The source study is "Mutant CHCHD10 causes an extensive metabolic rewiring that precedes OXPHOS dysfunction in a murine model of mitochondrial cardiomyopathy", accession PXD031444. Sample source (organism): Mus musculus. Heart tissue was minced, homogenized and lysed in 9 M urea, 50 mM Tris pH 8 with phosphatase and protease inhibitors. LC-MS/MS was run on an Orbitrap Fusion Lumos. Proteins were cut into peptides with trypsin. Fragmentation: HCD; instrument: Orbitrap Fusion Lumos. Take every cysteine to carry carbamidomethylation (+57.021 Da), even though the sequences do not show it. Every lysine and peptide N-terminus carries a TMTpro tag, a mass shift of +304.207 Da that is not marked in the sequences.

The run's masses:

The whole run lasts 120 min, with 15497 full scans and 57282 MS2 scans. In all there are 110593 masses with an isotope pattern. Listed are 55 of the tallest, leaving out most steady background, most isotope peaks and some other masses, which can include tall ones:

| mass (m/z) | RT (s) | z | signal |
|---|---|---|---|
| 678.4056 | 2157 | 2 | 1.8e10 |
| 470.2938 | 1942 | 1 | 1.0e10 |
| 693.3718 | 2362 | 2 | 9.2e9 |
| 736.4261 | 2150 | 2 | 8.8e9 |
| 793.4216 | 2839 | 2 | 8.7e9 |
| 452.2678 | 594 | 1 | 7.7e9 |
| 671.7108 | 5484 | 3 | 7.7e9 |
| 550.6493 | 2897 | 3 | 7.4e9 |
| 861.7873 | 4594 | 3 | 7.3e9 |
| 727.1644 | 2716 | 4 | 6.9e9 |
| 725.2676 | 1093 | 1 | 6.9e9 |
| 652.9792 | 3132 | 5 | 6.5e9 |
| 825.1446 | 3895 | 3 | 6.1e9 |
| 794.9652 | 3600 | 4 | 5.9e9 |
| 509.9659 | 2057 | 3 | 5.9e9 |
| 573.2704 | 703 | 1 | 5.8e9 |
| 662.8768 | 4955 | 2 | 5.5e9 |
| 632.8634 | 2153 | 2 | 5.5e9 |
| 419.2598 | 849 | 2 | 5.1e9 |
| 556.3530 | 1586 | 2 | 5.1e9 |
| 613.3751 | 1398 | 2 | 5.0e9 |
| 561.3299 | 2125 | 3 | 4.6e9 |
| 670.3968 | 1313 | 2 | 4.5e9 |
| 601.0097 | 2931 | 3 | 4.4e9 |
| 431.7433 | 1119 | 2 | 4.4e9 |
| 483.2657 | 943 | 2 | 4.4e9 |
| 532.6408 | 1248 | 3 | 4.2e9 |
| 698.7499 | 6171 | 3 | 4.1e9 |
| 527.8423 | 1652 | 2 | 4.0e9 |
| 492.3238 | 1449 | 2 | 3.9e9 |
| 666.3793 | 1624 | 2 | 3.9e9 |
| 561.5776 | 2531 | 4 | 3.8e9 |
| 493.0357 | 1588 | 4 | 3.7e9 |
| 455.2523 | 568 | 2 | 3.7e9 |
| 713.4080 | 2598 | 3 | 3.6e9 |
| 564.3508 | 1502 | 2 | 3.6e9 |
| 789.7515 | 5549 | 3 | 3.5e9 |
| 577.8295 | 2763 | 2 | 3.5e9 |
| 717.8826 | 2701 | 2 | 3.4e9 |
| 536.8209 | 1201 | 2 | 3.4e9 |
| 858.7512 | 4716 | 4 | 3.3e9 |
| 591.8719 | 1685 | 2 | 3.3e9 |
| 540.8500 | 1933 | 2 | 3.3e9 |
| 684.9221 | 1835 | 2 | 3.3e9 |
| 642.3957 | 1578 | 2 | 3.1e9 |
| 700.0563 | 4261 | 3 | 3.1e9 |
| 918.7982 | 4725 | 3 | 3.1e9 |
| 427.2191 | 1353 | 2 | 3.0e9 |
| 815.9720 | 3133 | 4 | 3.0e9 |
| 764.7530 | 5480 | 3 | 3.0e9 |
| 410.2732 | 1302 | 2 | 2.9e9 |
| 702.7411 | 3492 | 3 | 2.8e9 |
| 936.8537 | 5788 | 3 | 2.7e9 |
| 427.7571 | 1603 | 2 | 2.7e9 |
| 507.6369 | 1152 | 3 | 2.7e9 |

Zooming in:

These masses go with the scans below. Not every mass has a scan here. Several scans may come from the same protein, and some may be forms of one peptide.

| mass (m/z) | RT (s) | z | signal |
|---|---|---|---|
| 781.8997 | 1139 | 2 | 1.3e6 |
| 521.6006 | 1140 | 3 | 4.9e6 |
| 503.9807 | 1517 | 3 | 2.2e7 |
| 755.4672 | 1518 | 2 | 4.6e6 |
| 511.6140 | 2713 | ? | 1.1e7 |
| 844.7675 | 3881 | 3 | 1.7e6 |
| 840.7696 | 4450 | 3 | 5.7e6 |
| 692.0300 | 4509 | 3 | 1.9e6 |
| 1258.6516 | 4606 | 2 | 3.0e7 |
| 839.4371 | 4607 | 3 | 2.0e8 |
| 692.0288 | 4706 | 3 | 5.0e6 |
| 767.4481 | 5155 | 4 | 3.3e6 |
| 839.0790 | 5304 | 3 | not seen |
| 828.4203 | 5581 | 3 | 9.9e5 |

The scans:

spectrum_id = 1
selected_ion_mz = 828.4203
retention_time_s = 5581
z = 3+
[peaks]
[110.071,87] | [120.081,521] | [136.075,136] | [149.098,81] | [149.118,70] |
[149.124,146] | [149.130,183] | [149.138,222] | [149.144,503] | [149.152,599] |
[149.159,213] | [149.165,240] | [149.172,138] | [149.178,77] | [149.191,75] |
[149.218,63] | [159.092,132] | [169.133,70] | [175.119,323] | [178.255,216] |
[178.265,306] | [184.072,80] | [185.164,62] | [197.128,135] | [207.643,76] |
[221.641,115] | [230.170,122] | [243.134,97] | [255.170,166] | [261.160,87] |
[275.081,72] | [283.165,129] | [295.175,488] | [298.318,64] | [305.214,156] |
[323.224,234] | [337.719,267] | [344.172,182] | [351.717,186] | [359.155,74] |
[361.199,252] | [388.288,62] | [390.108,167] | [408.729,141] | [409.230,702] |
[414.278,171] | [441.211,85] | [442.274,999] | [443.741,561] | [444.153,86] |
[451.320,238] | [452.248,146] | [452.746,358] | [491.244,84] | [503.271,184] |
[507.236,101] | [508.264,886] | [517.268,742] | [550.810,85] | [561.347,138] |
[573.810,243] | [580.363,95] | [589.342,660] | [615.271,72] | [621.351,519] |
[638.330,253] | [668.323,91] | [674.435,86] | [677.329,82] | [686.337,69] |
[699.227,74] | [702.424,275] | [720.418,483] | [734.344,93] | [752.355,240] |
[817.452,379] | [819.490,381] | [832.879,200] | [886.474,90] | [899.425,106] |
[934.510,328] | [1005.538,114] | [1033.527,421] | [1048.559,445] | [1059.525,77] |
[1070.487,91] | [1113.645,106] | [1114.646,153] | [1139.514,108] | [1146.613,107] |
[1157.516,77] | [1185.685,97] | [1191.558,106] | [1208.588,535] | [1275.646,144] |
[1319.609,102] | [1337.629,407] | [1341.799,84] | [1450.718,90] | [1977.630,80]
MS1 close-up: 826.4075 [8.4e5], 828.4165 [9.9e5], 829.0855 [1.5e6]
Leading candidate: HFIDSELECNDVVLFWR (very strong, 99%)
Peak labels:
- 442.27: b1
- 508.26: y3
- 517.27: b6 2+
- 409.23: b4 2+
- 589.34: b2
- 443.74: b5-H2O 2+
- 1208.59: y9
- 120.08: immonium F
- 621.35: y4
- 295.18: b2 2+
- 720.42: y5
- 1048.56: y8
- 1033.53: b6
- 1337.63: y10
- 819.49: y6
- 817.45: b4
- 452.75: b5 2+
- 934.51: y7
- 175.12: y1
- 702.42: b3
- 638.33: b8 2+
- 361.20: y2
- 573.81: b7 2+
- 832.88: b11 2+
- 351.72: b3 2+
- 344.17: y2-NH3
- 414.28: a1
- 390.11: internal CND
- 305.21: tag ion
- 1275.65: b8
- 561.35: a2
- 159.09: immonium W
- 221.64: b1 2+
- 1005.54: a6
- 1146.61: b7
- 1191.56: y9-NH3
- 1319.61: y10-H2O
- 243.13: internal EL
- 886.47: b5-H2O
- 1450.72: y11
- 261.16: internal FI
- 110.07: immonium H
- 674.44: a3
- 491.24: y3-NH3
- 275.08: internal CN

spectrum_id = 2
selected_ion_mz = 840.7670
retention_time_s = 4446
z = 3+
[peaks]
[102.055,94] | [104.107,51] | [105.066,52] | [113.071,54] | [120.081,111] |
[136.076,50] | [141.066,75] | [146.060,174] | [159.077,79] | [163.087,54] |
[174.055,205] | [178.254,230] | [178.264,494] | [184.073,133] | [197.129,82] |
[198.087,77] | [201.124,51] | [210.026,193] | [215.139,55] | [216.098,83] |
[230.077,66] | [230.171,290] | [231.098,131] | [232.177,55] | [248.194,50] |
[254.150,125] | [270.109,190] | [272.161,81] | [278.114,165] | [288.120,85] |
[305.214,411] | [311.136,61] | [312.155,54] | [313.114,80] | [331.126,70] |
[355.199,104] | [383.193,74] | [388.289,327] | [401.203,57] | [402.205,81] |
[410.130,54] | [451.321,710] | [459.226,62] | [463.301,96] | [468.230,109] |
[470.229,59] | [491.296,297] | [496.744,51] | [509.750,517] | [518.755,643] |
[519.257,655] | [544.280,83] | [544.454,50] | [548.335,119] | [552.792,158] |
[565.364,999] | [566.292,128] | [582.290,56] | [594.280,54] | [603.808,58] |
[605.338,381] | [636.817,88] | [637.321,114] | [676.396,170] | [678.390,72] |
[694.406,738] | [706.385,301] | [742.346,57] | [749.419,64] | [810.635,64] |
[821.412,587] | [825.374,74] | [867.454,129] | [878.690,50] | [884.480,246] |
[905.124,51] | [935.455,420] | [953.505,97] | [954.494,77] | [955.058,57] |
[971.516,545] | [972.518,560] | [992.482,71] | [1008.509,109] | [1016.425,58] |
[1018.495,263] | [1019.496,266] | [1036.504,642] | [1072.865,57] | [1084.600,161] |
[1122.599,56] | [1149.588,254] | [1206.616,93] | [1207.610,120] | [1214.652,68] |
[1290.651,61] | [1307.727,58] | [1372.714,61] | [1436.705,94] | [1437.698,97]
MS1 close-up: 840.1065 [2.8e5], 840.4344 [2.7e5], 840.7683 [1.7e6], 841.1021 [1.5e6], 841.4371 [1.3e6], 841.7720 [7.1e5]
Leading candidate: WNTDNTLGTEISW[Trp->Kynurenin]ENK (strong, 90%)
Peak labels:
- 565.36: y2
- 694.41: y3
- 451.32: y1
- 1036.50: b6
- 821.41: b4
- 972.52: y5 M+1
- 971.52: y5
- 935.46: b5
- 305.21: tag ion
- 605.34: b2
- 706.39: b3
- 491.30: b1
- 1019.50: b6-H2O M+1
- 1018.50: b6-H2O
- 1149.59: b7
- 884.48: y4
- 270.11: internal GTE-H2O
- 676.40: y3-H2O
- 278.11: internal SW[Trp->Kynurenin]
- 1084.60: y6
- 231.10: internal TE
- 867.45: y4-NH3
- 254.15: internal TLG-H2O
- 1207.61: b8 M+1
- 548.34: y2-NH3
- 1008.51: a6
- 1437.70: b10 M+1
- 953.51: y5-H2O
- 463.30: a1
- 1436.71: b10
- 102.06: immonium E
- 1206.62: b8
- 288.12: internal GTE
- 216.10: internal NT
- 197.13: internal TL-H2O
- 272.16: internal TLG
- 313.11: internal NTD-H2O
- 159.08: internal GT
- 198.09: internal NT-H2O
- 954.49: y5-NH3
- 141.07: internal GT-H2O
- 678.39: a3
- 331.13: internal NTD
- 230.08: internal DN
- 401.20: internal LGTE
- 215.14: internal TL
- 201.12: internal IS

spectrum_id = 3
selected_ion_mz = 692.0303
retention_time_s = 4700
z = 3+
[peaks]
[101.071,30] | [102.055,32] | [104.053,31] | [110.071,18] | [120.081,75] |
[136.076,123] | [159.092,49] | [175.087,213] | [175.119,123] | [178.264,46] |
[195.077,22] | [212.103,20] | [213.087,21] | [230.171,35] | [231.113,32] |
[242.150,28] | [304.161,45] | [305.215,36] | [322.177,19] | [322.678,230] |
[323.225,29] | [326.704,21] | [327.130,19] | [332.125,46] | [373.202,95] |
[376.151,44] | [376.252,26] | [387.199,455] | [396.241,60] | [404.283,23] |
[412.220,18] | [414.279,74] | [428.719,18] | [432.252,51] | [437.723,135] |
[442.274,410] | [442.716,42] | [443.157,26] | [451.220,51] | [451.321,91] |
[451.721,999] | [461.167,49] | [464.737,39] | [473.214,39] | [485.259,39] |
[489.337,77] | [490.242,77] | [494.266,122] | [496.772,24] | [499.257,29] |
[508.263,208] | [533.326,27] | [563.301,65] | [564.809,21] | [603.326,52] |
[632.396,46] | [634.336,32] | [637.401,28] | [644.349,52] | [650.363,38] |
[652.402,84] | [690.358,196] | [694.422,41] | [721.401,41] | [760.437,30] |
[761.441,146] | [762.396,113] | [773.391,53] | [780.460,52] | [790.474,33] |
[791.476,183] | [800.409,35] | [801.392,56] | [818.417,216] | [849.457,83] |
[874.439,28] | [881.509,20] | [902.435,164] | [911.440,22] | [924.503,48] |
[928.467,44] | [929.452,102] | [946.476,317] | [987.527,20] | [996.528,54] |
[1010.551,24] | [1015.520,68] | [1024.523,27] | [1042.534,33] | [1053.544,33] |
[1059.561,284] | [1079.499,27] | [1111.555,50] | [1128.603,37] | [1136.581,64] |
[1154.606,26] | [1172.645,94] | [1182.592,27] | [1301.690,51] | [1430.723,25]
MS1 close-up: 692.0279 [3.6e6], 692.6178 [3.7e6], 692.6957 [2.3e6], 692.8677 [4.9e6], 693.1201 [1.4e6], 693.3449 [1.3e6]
Leading candidate: HW[Oxidation]EEILQQSLWER (strong, 90%)
Peak labels:
- 451.72: b4 2+
- 387.20: b3 2+
- 442.27: b1
- 946.48: y7
- 1059.56: y8
- 322.68: b2 2+
- 818.42: y6
- 508.26: b5 2+
- 690.36: y5
- 902.44: b4
- 175.12: y1
- 929.45: y7-NH3
- 1172.65: y9
- 490.24: y3
- 414.28: a1
- 1015.52: b5
- 801.39: y6-NH3
- 773.39: b3
- 603.33: y4
- 644.35: b2
- 1301.69: y10
- 461.17: internal W[Oxidation]EE
- 159.09: immonium W
- 332.13: internal W[Oxidation]E
- 304.16: y2
- 928.47: y7-H2O
- 442.72: b4-H2O 2+
- 464.74: y7-H2O 2+
- 473.21: y3-NH3
- 485.26: internal EEIL
- 1128.60: b6
- 305.22: tag ion
- 800.41: y6-H2O
- 1042.53: y8-NH3
- 102.06: immonium E
- 101.07: immonium Q
- 499.26: b5-H2O 2+
- 874.44: a4
- 242.15: internal LQ
- 443.16: internal W[Oxidation]EE-H2O
- 1430.72: y11
- 564.81: b6 2+
- 987.53: a5
- 110.07: immonium H

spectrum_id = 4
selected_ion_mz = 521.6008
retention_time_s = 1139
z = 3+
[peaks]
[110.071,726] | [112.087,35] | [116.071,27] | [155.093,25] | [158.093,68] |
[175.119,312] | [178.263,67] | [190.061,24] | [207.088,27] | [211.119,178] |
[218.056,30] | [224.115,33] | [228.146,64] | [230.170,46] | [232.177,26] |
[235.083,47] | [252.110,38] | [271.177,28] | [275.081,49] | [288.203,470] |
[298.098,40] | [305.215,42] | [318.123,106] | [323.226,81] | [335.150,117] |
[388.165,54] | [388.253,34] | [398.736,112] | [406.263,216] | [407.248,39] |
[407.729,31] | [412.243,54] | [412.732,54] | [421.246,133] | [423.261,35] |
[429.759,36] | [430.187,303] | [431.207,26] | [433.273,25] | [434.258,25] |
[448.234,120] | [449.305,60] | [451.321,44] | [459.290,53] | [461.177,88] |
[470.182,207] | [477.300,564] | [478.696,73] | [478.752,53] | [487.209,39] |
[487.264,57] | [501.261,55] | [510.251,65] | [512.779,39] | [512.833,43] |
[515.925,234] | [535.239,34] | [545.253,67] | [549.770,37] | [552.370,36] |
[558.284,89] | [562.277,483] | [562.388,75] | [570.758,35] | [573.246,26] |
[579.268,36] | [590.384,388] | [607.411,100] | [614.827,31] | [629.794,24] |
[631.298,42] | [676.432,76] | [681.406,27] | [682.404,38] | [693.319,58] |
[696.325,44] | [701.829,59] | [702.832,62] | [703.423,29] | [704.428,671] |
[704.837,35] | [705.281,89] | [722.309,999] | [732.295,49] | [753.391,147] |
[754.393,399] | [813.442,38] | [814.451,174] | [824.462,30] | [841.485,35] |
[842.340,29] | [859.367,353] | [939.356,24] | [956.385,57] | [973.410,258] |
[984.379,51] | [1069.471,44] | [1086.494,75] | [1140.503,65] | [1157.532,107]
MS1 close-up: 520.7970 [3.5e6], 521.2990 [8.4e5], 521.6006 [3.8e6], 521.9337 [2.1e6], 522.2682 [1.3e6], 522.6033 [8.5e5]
Leading candidate: TALNHCNLCR (very strong, 99%)
Peak labels:
- 722.31: y5
- 110.07: immonium H
- 704.43: b4
- 477.30: b2
- 562.28: y4
- 590.38: b3
- 859.37: y6
- 175.12: y1
- 430.19: y6 2+
- 973.41: y7
- 515.93: precursor-NH3 3+
- 406.26: b1
- 421.25: b5 2+
- 448.23: y3
- 335.15: y2
- 1157.53: y9
- 318.12: y2-NH3
- 705.28: y5-NH3
- 558.28: b7 2+
- 676.43: a4
- 1086.49: y8
- 562.39: a3
- 478.70: y7-NH3 2+
- 158.09: y1-NH3
- 545.25: y4-NH3
- 1140.50: y9-NH3
- 449.31: a2
- 956.39: y7-NH3
- 501.26: b6 2+
- 412.73: b5-NH3 2+
- 412.24: b5-H2O 2+
- 388.17: internal CNL
- 459.29: b2-H2O
- 275.08: internal CN
- 1069.47: y8-NH3
- 305.22: tag ion
- 298.10: internal HC
- 487.21: y7 2+
- 252.11: internal NH
- 549.77: b7-NH3 2+
- 579.27: y9 2+
- 570.76: y9-NH3 2+
- 841.49: b5
- 112.09: immonium R-NH3
- 535.24: y8-NH3 2+
- 224.12: internal NH-CO
- 614.83: b8 2+
- 824.46: b5-NH3
- 842.34: y6-NH3
- 431.21: y3-NH3

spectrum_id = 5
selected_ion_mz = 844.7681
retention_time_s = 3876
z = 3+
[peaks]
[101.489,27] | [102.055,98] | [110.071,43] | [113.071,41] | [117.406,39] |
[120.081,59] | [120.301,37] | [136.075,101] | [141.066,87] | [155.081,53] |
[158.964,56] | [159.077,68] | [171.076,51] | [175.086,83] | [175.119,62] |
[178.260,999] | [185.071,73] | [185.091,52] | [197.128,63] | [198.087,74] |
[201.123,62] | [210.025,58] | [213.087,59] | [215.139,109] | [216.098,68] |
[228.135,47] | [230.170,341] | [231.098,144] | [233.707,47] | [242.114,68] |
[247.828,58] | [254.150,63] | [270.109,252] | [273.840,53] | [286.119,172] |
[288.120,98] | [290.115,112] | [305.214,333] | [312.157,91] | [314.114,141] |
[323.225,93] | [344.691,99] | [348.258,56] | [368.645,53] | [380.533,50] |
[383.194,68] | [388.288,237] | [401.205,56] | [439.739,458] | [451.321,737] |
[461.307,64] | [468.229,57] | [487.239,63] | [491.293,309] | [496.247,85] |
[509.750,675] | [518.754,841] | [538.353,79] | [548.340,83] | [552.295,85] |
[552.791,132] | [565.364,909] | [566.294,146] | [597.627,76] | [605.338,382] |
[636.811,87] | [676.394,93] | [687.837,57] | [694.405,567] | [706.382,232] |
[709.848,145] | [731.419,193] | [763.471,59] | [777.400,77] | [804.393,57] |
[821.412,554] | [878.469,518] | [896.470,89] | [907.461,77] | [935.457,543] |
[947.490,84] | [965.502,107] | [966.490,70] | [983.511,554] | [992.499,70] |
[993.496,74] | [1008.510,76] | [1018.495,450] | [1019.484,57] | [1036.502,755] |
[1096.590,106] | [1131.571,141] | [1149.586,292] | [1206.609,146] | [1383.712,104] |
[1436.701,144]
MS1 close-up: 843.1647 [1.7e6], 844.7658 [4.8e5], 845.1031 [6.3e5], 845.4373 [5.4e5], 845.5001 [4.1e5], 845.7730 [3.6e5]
Compared with scan 2, the neutral mass is about 12.00 Da heavier. Shared peaks include that scan's b5, b6, b7, b8, b10, y1, y2 and y3. Moved by the same mass: scan 2's y5 to 983.51, y6 to 1096.59.
Leading candidate: WNTDNTLGTEISW[Oxidation]ENK (moderate, 75%)
Peak labels:
- 565.36: y2
- 1036.50: b6
- 451.32: y1
- 694.41: y3
- 821.41: b4
- 983.51: y5
- 935.46: b5
- 878.47: y4-H2O
- 439.74: y4-H2O 2+
- 1018.50: b6-H2O
- 605.34: b2
- 305.21: tag ion
- 491.29: b1
- 1149.59: b7
- 270.11: internal GTE-H2O
- 706.38: b3
- 1206.61: b8
- 1436.70: b10
- 231.10: internal TE
- 1131.57: b7-H2O
- 290.12: internal SW[Oxidation]
- 215.14: internal TL
- 965.50: y5-H2O
- 1096.59: y6
- 1383.71: y9
- 102.06: immonium E
- 288.12: internal GTE
- 676.39: y3-H2O
- 141.07: internal GT-H2O
- 548.34: y2-NH3
- 907.46: a5
- 1008.51: a6
- 198.09: internal NT-H2O
- 966.49: y5-NH3
- 159.08: internal GT
- 216.10: internal NT
- 197.13: internal TL-H2O
- 201.12: internal IS
- 213.09: internal TE-H2O
- 804.39: b4-NH3
- 1019.48: b6-NH3
- 401.21: internal LGTE

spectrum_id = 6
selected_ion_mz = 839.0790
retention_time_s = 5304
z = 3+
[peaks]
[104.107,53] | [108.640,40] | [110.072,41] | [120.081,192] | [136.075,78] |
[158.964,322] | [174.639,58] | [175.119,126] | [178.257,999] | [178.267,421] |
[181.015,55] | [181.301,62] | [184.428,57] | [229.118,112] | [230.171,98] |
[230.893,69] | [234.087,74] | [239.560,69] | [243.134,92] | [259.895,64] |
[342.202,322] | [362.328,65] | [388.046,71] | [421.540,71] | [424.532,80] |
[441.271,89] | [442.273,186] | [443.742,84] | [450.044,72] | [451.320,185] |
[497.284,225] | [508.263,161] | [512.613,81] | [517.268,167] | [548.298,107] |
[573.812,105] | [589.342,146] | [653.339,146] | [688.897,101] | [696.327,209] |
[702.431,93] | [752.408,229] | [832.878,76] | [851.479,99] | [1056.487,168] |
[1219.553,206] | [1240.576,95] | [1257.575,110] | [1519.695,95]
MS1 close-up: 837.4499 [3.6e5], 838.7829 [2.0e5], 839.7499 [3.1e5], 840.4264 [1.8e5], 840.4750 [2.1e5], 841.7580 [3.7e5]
Compared with scan 1, this peptide measures about 31.98 Da heavier. Shared peaks include that scan's b1, b2, b3, b6 2+, b7 2+, b11 2+ and y1. Moved by the same mass: that scan's y4 to 653.34, y5 to 752.41, y6 to 851.48, y9 to 1240.58.
Leading candidate: HFIDSELECNDVVLFW[Dioxidation]R (moderate, 65%)
Peak labels:
- 752.41: y5
- 120.08: immonium F
- 442.27: b1
- 517.27: b6 2+
- 508.26: b6-H2O 2+
- 653.34: y4
- 589.34: b2
- 175.12: y1
- 573.81: b7 2+
- 851.48: y6
- 1240.58: y9
- 702.43: b3
- 443.74: b5-H2O 2+
- 832.88: b11 2+
- 110.07: immonium H

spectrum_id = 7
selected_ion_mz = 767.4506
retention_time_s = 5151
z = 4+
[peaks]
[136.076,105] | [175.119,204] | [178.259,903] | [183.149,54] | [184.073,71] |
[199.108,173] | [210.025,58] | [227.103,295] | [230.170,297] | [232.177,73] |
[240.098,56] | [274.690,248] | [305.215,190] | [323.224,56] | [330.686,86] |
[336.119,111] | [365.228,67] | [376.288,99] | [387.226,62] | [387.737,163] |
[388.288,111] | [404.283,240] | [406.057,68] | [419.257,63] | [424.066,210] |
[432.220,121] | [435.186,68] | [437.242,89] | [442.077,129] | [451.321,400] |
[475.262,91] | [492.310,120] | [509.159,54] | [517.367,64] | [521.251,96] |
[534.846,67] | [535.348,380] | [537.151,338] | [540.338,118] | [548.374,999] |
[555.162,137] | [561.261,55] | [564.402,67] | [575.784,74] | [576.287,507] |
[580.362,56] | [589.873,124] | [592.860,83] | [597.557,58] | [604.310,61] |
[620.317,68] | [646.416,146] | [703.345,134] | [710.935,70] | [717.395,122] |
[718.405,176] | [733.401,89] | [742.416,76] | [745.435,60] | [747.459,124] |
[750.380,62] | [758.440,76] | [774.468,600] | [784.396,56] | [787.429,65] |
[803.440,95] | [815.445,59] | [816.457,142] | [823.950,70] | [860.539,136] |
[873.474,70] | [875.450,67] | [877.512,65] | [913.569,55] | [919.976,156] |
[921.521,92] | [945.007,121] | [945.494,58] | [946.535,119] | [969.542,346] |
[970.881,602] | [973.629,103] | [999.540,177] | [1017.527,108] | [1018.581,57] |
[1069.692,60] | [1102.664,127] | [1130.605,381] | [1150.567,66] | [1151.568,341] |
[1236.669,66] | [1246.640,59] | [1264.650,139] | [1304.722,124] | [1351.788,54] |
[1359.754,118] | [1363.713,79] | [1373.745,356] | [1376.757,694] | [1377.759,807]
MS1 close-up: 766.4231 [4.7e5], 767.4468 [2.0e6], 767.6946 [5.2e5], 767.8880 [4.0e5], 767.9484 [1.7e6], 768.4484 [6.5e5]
Leading candidate: NVKEVLEDFAEDGEKK (strong, 90%)
Peak labels:
- 451.32: y1
- 535.35: y4 2+
- 305.22: tag ion
- 999.54: b12 2+
- 646.42: b6 2+
- 589.87: b5 2+
- 945.01: y11 2+
- 540.34: b4 2+
- 592.86: y5 2+
- 710.94: b7 2+
- 823.95: y9 2+
- 877.51: b10 2+
- 419.26: b1
- 1069.69: y4
- 815.45: y9-NH3 2+

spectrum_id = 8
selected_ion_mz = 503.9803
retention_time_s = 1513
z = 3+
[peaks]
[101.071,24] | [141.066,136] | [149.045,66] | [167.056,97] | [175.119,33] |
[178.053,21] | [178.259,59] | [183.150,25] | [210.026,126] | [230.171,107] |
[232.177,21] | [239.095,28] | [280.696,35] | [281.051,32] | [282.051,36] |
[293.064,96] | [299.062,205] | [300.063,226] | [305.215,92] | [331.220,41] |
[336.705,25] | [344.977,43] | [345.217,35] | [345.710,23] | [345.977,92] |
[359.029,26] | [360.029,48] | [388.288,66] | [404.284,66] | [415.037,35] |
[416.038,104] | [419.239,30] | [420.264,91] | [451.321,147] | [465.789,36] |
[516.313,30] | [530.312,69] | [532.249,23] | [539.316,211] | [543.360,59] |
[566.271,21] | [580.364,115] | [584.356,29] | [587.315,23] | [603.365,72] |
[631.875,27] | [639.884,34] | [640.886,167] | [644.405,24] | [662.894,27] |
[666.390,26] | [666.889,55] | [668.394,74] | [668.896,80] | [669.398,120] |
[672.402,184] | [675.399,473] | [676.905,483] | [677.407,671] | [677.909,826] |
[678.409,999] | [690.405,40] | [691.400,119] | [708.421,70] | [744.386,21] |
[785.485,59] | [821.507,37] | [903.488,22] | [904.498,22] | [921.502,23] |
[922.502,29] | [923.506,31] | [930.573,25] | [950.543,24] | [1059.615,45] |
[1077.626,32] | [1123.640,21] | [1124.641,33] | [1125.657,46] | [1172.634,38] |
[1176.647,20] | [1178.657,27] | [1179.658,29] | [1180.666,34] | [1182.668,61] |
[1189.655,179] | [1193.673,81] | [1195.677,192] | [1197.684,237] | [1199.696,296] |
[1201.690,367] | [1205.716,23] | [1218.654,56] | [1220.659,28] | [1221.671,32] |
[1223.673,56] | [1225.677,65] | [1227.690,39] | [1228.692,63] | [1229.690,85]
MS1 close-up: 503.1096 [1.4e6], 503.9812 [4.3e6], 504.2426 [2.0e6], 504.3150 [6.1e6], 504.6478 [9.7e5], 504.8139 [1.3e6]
Leading candidate: VREIQEK (strong, 90%)
Peak labels:
- 672.40: b3-NH3
- 451.32: y1
- 691.40: y3-NH3
- 580.36: y2
- 305.22: tag ion
- 708.42: y3
- 530.31: b6 2+
- 404.28: b1
- 785.49: b4-NH3
- 543.36: b2-NH3
- 1059.62: b6
- 690.41: y3-H2O
- 821.51: y4
- 465.79: b5 2+
- 280.70: b2 2+
- 345.22: b3 2+
- 930.57: b5
- 336.71: b3-NH3 2+
- 950.54: y5
- 101.07: immonium Q
- 345.71: y3-H2O 2+

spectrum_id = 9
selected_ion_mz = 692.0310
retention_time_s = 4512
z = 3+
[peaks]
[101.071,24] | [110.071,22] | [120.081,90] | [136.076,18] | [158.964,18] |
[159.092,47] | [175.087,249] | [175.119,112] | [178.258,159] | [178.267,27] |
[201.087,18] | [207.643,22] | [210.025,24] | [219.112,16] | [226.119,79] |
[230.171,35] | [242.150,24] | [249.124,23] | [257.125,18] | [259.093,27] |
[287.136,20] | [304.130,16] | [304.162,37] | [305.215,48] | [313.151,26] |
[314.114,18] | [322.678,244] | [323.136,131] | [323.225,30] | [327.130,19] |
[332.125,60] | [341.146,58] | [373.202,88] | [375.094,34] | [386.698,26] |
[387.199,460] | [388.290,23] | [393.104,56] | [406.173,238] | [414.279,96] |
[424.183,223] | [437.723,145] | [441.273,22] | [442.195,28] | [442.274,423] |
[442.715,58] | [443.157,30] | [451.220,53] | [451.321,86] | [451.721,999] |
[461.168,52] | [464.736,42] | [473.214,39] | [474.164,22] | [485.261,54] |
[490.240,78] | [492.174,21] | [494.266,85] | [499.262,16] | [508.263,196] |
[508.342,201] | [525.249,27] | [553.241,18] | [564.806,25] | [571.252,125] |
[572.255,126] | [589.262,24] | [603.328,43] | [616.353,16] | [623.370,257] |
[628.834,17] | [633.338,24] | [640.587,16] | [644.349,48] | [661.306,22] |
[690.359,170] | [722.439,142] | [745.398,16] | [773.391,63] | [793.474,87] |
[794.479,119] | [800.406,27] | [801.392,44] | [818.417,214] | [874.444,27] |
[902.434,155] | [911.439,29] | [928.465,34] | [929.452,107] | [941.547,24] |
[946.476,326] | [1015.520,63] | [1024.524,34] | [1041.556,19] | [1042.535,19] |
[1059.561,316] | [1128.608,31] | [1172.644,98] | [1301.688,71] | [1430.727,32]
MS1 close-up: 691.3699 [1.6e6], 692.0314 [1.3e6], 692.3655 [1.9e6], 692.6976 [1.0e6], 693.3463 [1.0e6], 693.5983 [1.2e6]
The same precursor as scan 3, but 3 min earlier. The peaks in common include that scan's y4, y5, y6, y7, y8, y9, y10 and y11.
Leading candidate: HW[Oxidation]EEILQQSLWER (strong, 90%)
Peak labels:
- 451.72: b4 2+
- 387.20: b3 2+
- 442.27: b1
- 946.48: y7
- 1059.56: y8
- 322.68: b2 2+
- 818.42: y6
- 508.26: b5 2+
- 690.36: y5
- 902.43: b4
- 175.12: y1
- 929.45: y7-NH3
- 1172.64: y9
- 414.28: a1
- 490.24: y3
- 1301.69: y10
- 773.39: b3
- 1015.52: b5
- 332.13: internal W[Oxidation]E
- 442.72: b4-H2O 2+
- 485.26: internal EEIL
- 461.17: internal W[Oxidation]EE
- 305.22: tag ion
- 644.35: b2
- 159.09: immonium W
- 801.39: y6-NH3
- 603.33: y4
- 464.74: y7-H2O 2+
- 473.21: y3-NH3
- 304.16: y2
- 928.47: y7-H2O
- 1430.73: y11
- 1128.61: b6
- 443.16: internal W[Oxidation]EE-H2O
- 800.41: y6-H2O
- 259.09: internal EE
- 874.44: a4
- 564.81: b6 2+
- 242.15: internal LQ
- 101.07: immonium Q
- 110.07: immonium H
- 287.14: y2-NH3
- 1042.54: y8-NH3
- 1041.56: y8-H2O
- 314.11: internal W[Oxidation]E-H2O
- 257.13: internal QQ
- 628.83: b7 2+
- 745.40: a3
- 304.13: internal W[Oxidation]E-CO
- 616.35: a2
- 499.26: b5-H2O 2+

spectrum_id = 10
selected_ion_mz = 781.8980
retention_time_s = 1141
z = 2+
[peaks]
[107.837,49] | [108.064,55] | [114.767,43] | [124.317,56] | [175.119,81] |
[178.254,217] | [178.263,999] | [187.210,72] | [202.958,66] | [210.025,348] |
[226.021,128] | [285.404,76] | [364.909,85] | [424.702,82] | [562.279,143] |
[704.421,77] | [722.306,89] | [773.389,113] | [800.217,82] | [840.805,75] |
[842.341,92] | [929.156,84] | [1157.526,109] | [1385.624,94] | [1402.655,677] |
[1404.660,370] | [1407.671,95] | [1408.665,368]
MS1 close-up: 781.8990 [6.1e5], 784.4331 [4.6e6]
The same neutral mass as scan 4, in a different charge state and at about the same time. Shared peaks include scan 4's b4, y1, y4, y5 and y9.
Leading candidate: TALNHCNLCR (strong, 90%)
Peak labels:
- 562.28: y4
- 773.39: precursor-NH3 2+
- 1157.53: y9
- 842.34: y6-NH3
- 722.31: y5
- 175.12: y1
- 704.42: b4

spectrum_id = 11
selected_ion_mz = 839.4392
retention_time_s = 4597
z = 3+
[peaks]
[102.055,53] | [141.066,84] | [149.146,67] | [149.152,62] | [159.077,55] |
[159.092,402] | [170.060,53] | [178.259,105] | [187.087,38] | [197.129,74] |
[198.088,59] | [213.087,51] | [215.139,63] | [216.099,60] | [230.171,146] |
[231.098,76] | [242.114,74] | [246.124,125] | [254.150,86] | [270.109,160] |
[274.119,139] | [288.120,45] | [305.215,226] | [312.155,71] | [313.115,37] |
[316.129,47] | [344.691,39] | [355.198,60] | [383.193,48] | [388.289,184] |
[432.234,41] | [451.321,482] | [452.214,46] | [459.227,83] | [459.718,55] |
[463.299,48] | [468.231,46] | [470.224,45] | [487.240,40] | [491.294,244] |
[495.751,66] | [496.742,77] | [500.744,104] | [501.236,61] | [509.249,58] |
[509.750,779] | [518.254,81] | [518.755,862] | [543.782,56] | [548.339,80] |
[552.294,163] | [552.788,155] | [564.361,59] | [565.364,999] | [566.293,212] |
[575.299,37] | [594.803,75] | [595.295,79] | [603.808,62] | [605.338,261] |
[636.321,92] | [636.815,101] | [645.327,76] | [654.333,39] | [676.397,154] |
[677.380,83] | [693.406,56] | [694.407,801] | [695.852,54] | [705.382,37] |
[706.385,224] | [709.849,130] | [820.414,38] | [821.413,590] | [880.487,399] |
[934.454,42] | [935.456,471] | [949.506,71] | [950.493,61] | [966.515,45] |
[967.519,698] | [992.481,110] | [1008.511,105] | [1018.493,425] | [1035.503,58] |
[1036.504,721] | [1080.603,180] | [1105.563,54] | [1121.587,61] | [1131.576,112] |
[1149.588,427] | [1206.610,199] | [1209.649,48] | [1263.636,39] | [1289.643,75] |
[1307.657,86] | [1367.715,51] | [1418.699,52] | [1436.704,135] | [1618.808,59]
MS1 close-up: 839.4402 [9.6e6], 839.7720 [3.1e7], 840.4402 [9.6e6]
Compared with scan 2, this peptide measures about 3.98 Da lighter. Shared peaks include that scan's b5, b6, b7, b8, b10, y1, y2 and y3. Moved by the same mass: scan 2's y4 to 880.49, y5 to 967.52, y6 to 1080.60.
Leading candidate: WNTDNTLGTEISWENK (very strong, 99%)
Peak labels:
- 565.36: y2
- 694.41: y3
- 1036.50: b6
- 967.52: y5
- 821.41: b4
- 451.32: y1
- 935.46: b5
- 1149.59: b7
- 1018.49: b6-H2O
- 159.09: immonium W
- 880.49: y4
- 605.34: b2
- 491.29: b1
- 305.22: tag ion
- 706.39: b3
- 1206.61: b8
- 1080.60: y6
- 270.11: internal GTE-H2O
- 676.40: y3-H2O
- 274.12: internal SW
- 1436.70: b10
- 246.12: internal SW-CO
- 1131.58: b7-H2O
- 1008.51: a6
- 1307.66: b9
- 141.07: internal GT-H2O
- 677.38: y3-NH3
- 548.34: y2-NH3
- 231.10: internal TE
- 1289.64: b9-H2O
- 197.13: internal TL-H2O
- 949.51: y5-H2O
- 215.14: internal TL
- 950.49: y5-NH3
- 1121.59: a7
- 216.10: internal NT
- 1618.81: b12-H2O
- 198.09: internal NT-H2O
- 159.08: internal GT
- 102.06: immonium E
- 1418.70: b10-H2O
- 213.09: internal TE-H2O
- 1367.72: y9
- 463.30: a1
- 1209.65: y7
- 316.13: internal WE
- 288.12: internal GTE
- 432.23: y4-NH3 2+

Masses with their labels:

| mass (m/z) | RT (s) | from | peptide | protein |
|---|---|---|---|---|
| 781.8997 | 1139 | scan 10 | TALNHCNLCR | Opa1 |
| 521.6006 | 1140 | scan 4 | TALNHCNLCR | Opa1 |
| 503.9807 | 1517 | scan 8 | VREIQEK | Opa1 |
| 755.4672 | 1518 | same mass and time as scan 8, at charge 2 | VREIQEK | Opa1 |
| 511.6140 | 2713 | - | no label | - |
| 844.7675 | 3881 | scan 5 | WNTDNTLGTEISW[Oxidation]ENK (uncertain) | Vdac3, if the peptide is right |
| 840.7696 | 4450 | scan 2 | WNTDNTLGTEISW[Trp->Kynurenin]ENK | Vdac3 |
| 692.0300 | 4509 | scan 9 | HW[Oxidation]EEILQQSLWER | Opa1 |
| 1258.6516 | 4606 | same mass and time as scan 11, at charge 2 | WNTDNTLGTEISWENK | Vdac3 |
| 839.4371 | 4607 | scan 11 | WNTDNTLGTEISWENK | Vdac3 |
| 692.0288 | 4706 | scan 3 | HW[Oxidation]EEILQQSLWER | Opa1 |
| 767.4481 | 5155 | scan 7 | NVKEVLEDFAEDGEKK | Opa1 |
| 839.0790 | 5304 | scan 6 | HFIDSELECNDVVLFW[Dioxidation]R (uncertain) | Opa1, if the peptide is right |
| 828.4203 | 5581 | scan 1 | HFIDSELECNDVVLFWR | Opa1 |

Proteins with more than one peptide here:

- Scans 1, 3, 4, 7, 8, 9 and 10: 5 peptides of Dynamin-like GTPase OPA1, mitochondrial (Opa1, P58281). These scans cover residues 615-627, 848-857, 866-882, 909-924 and 942-948 of its 960 residues. Scan 6 may belong here too.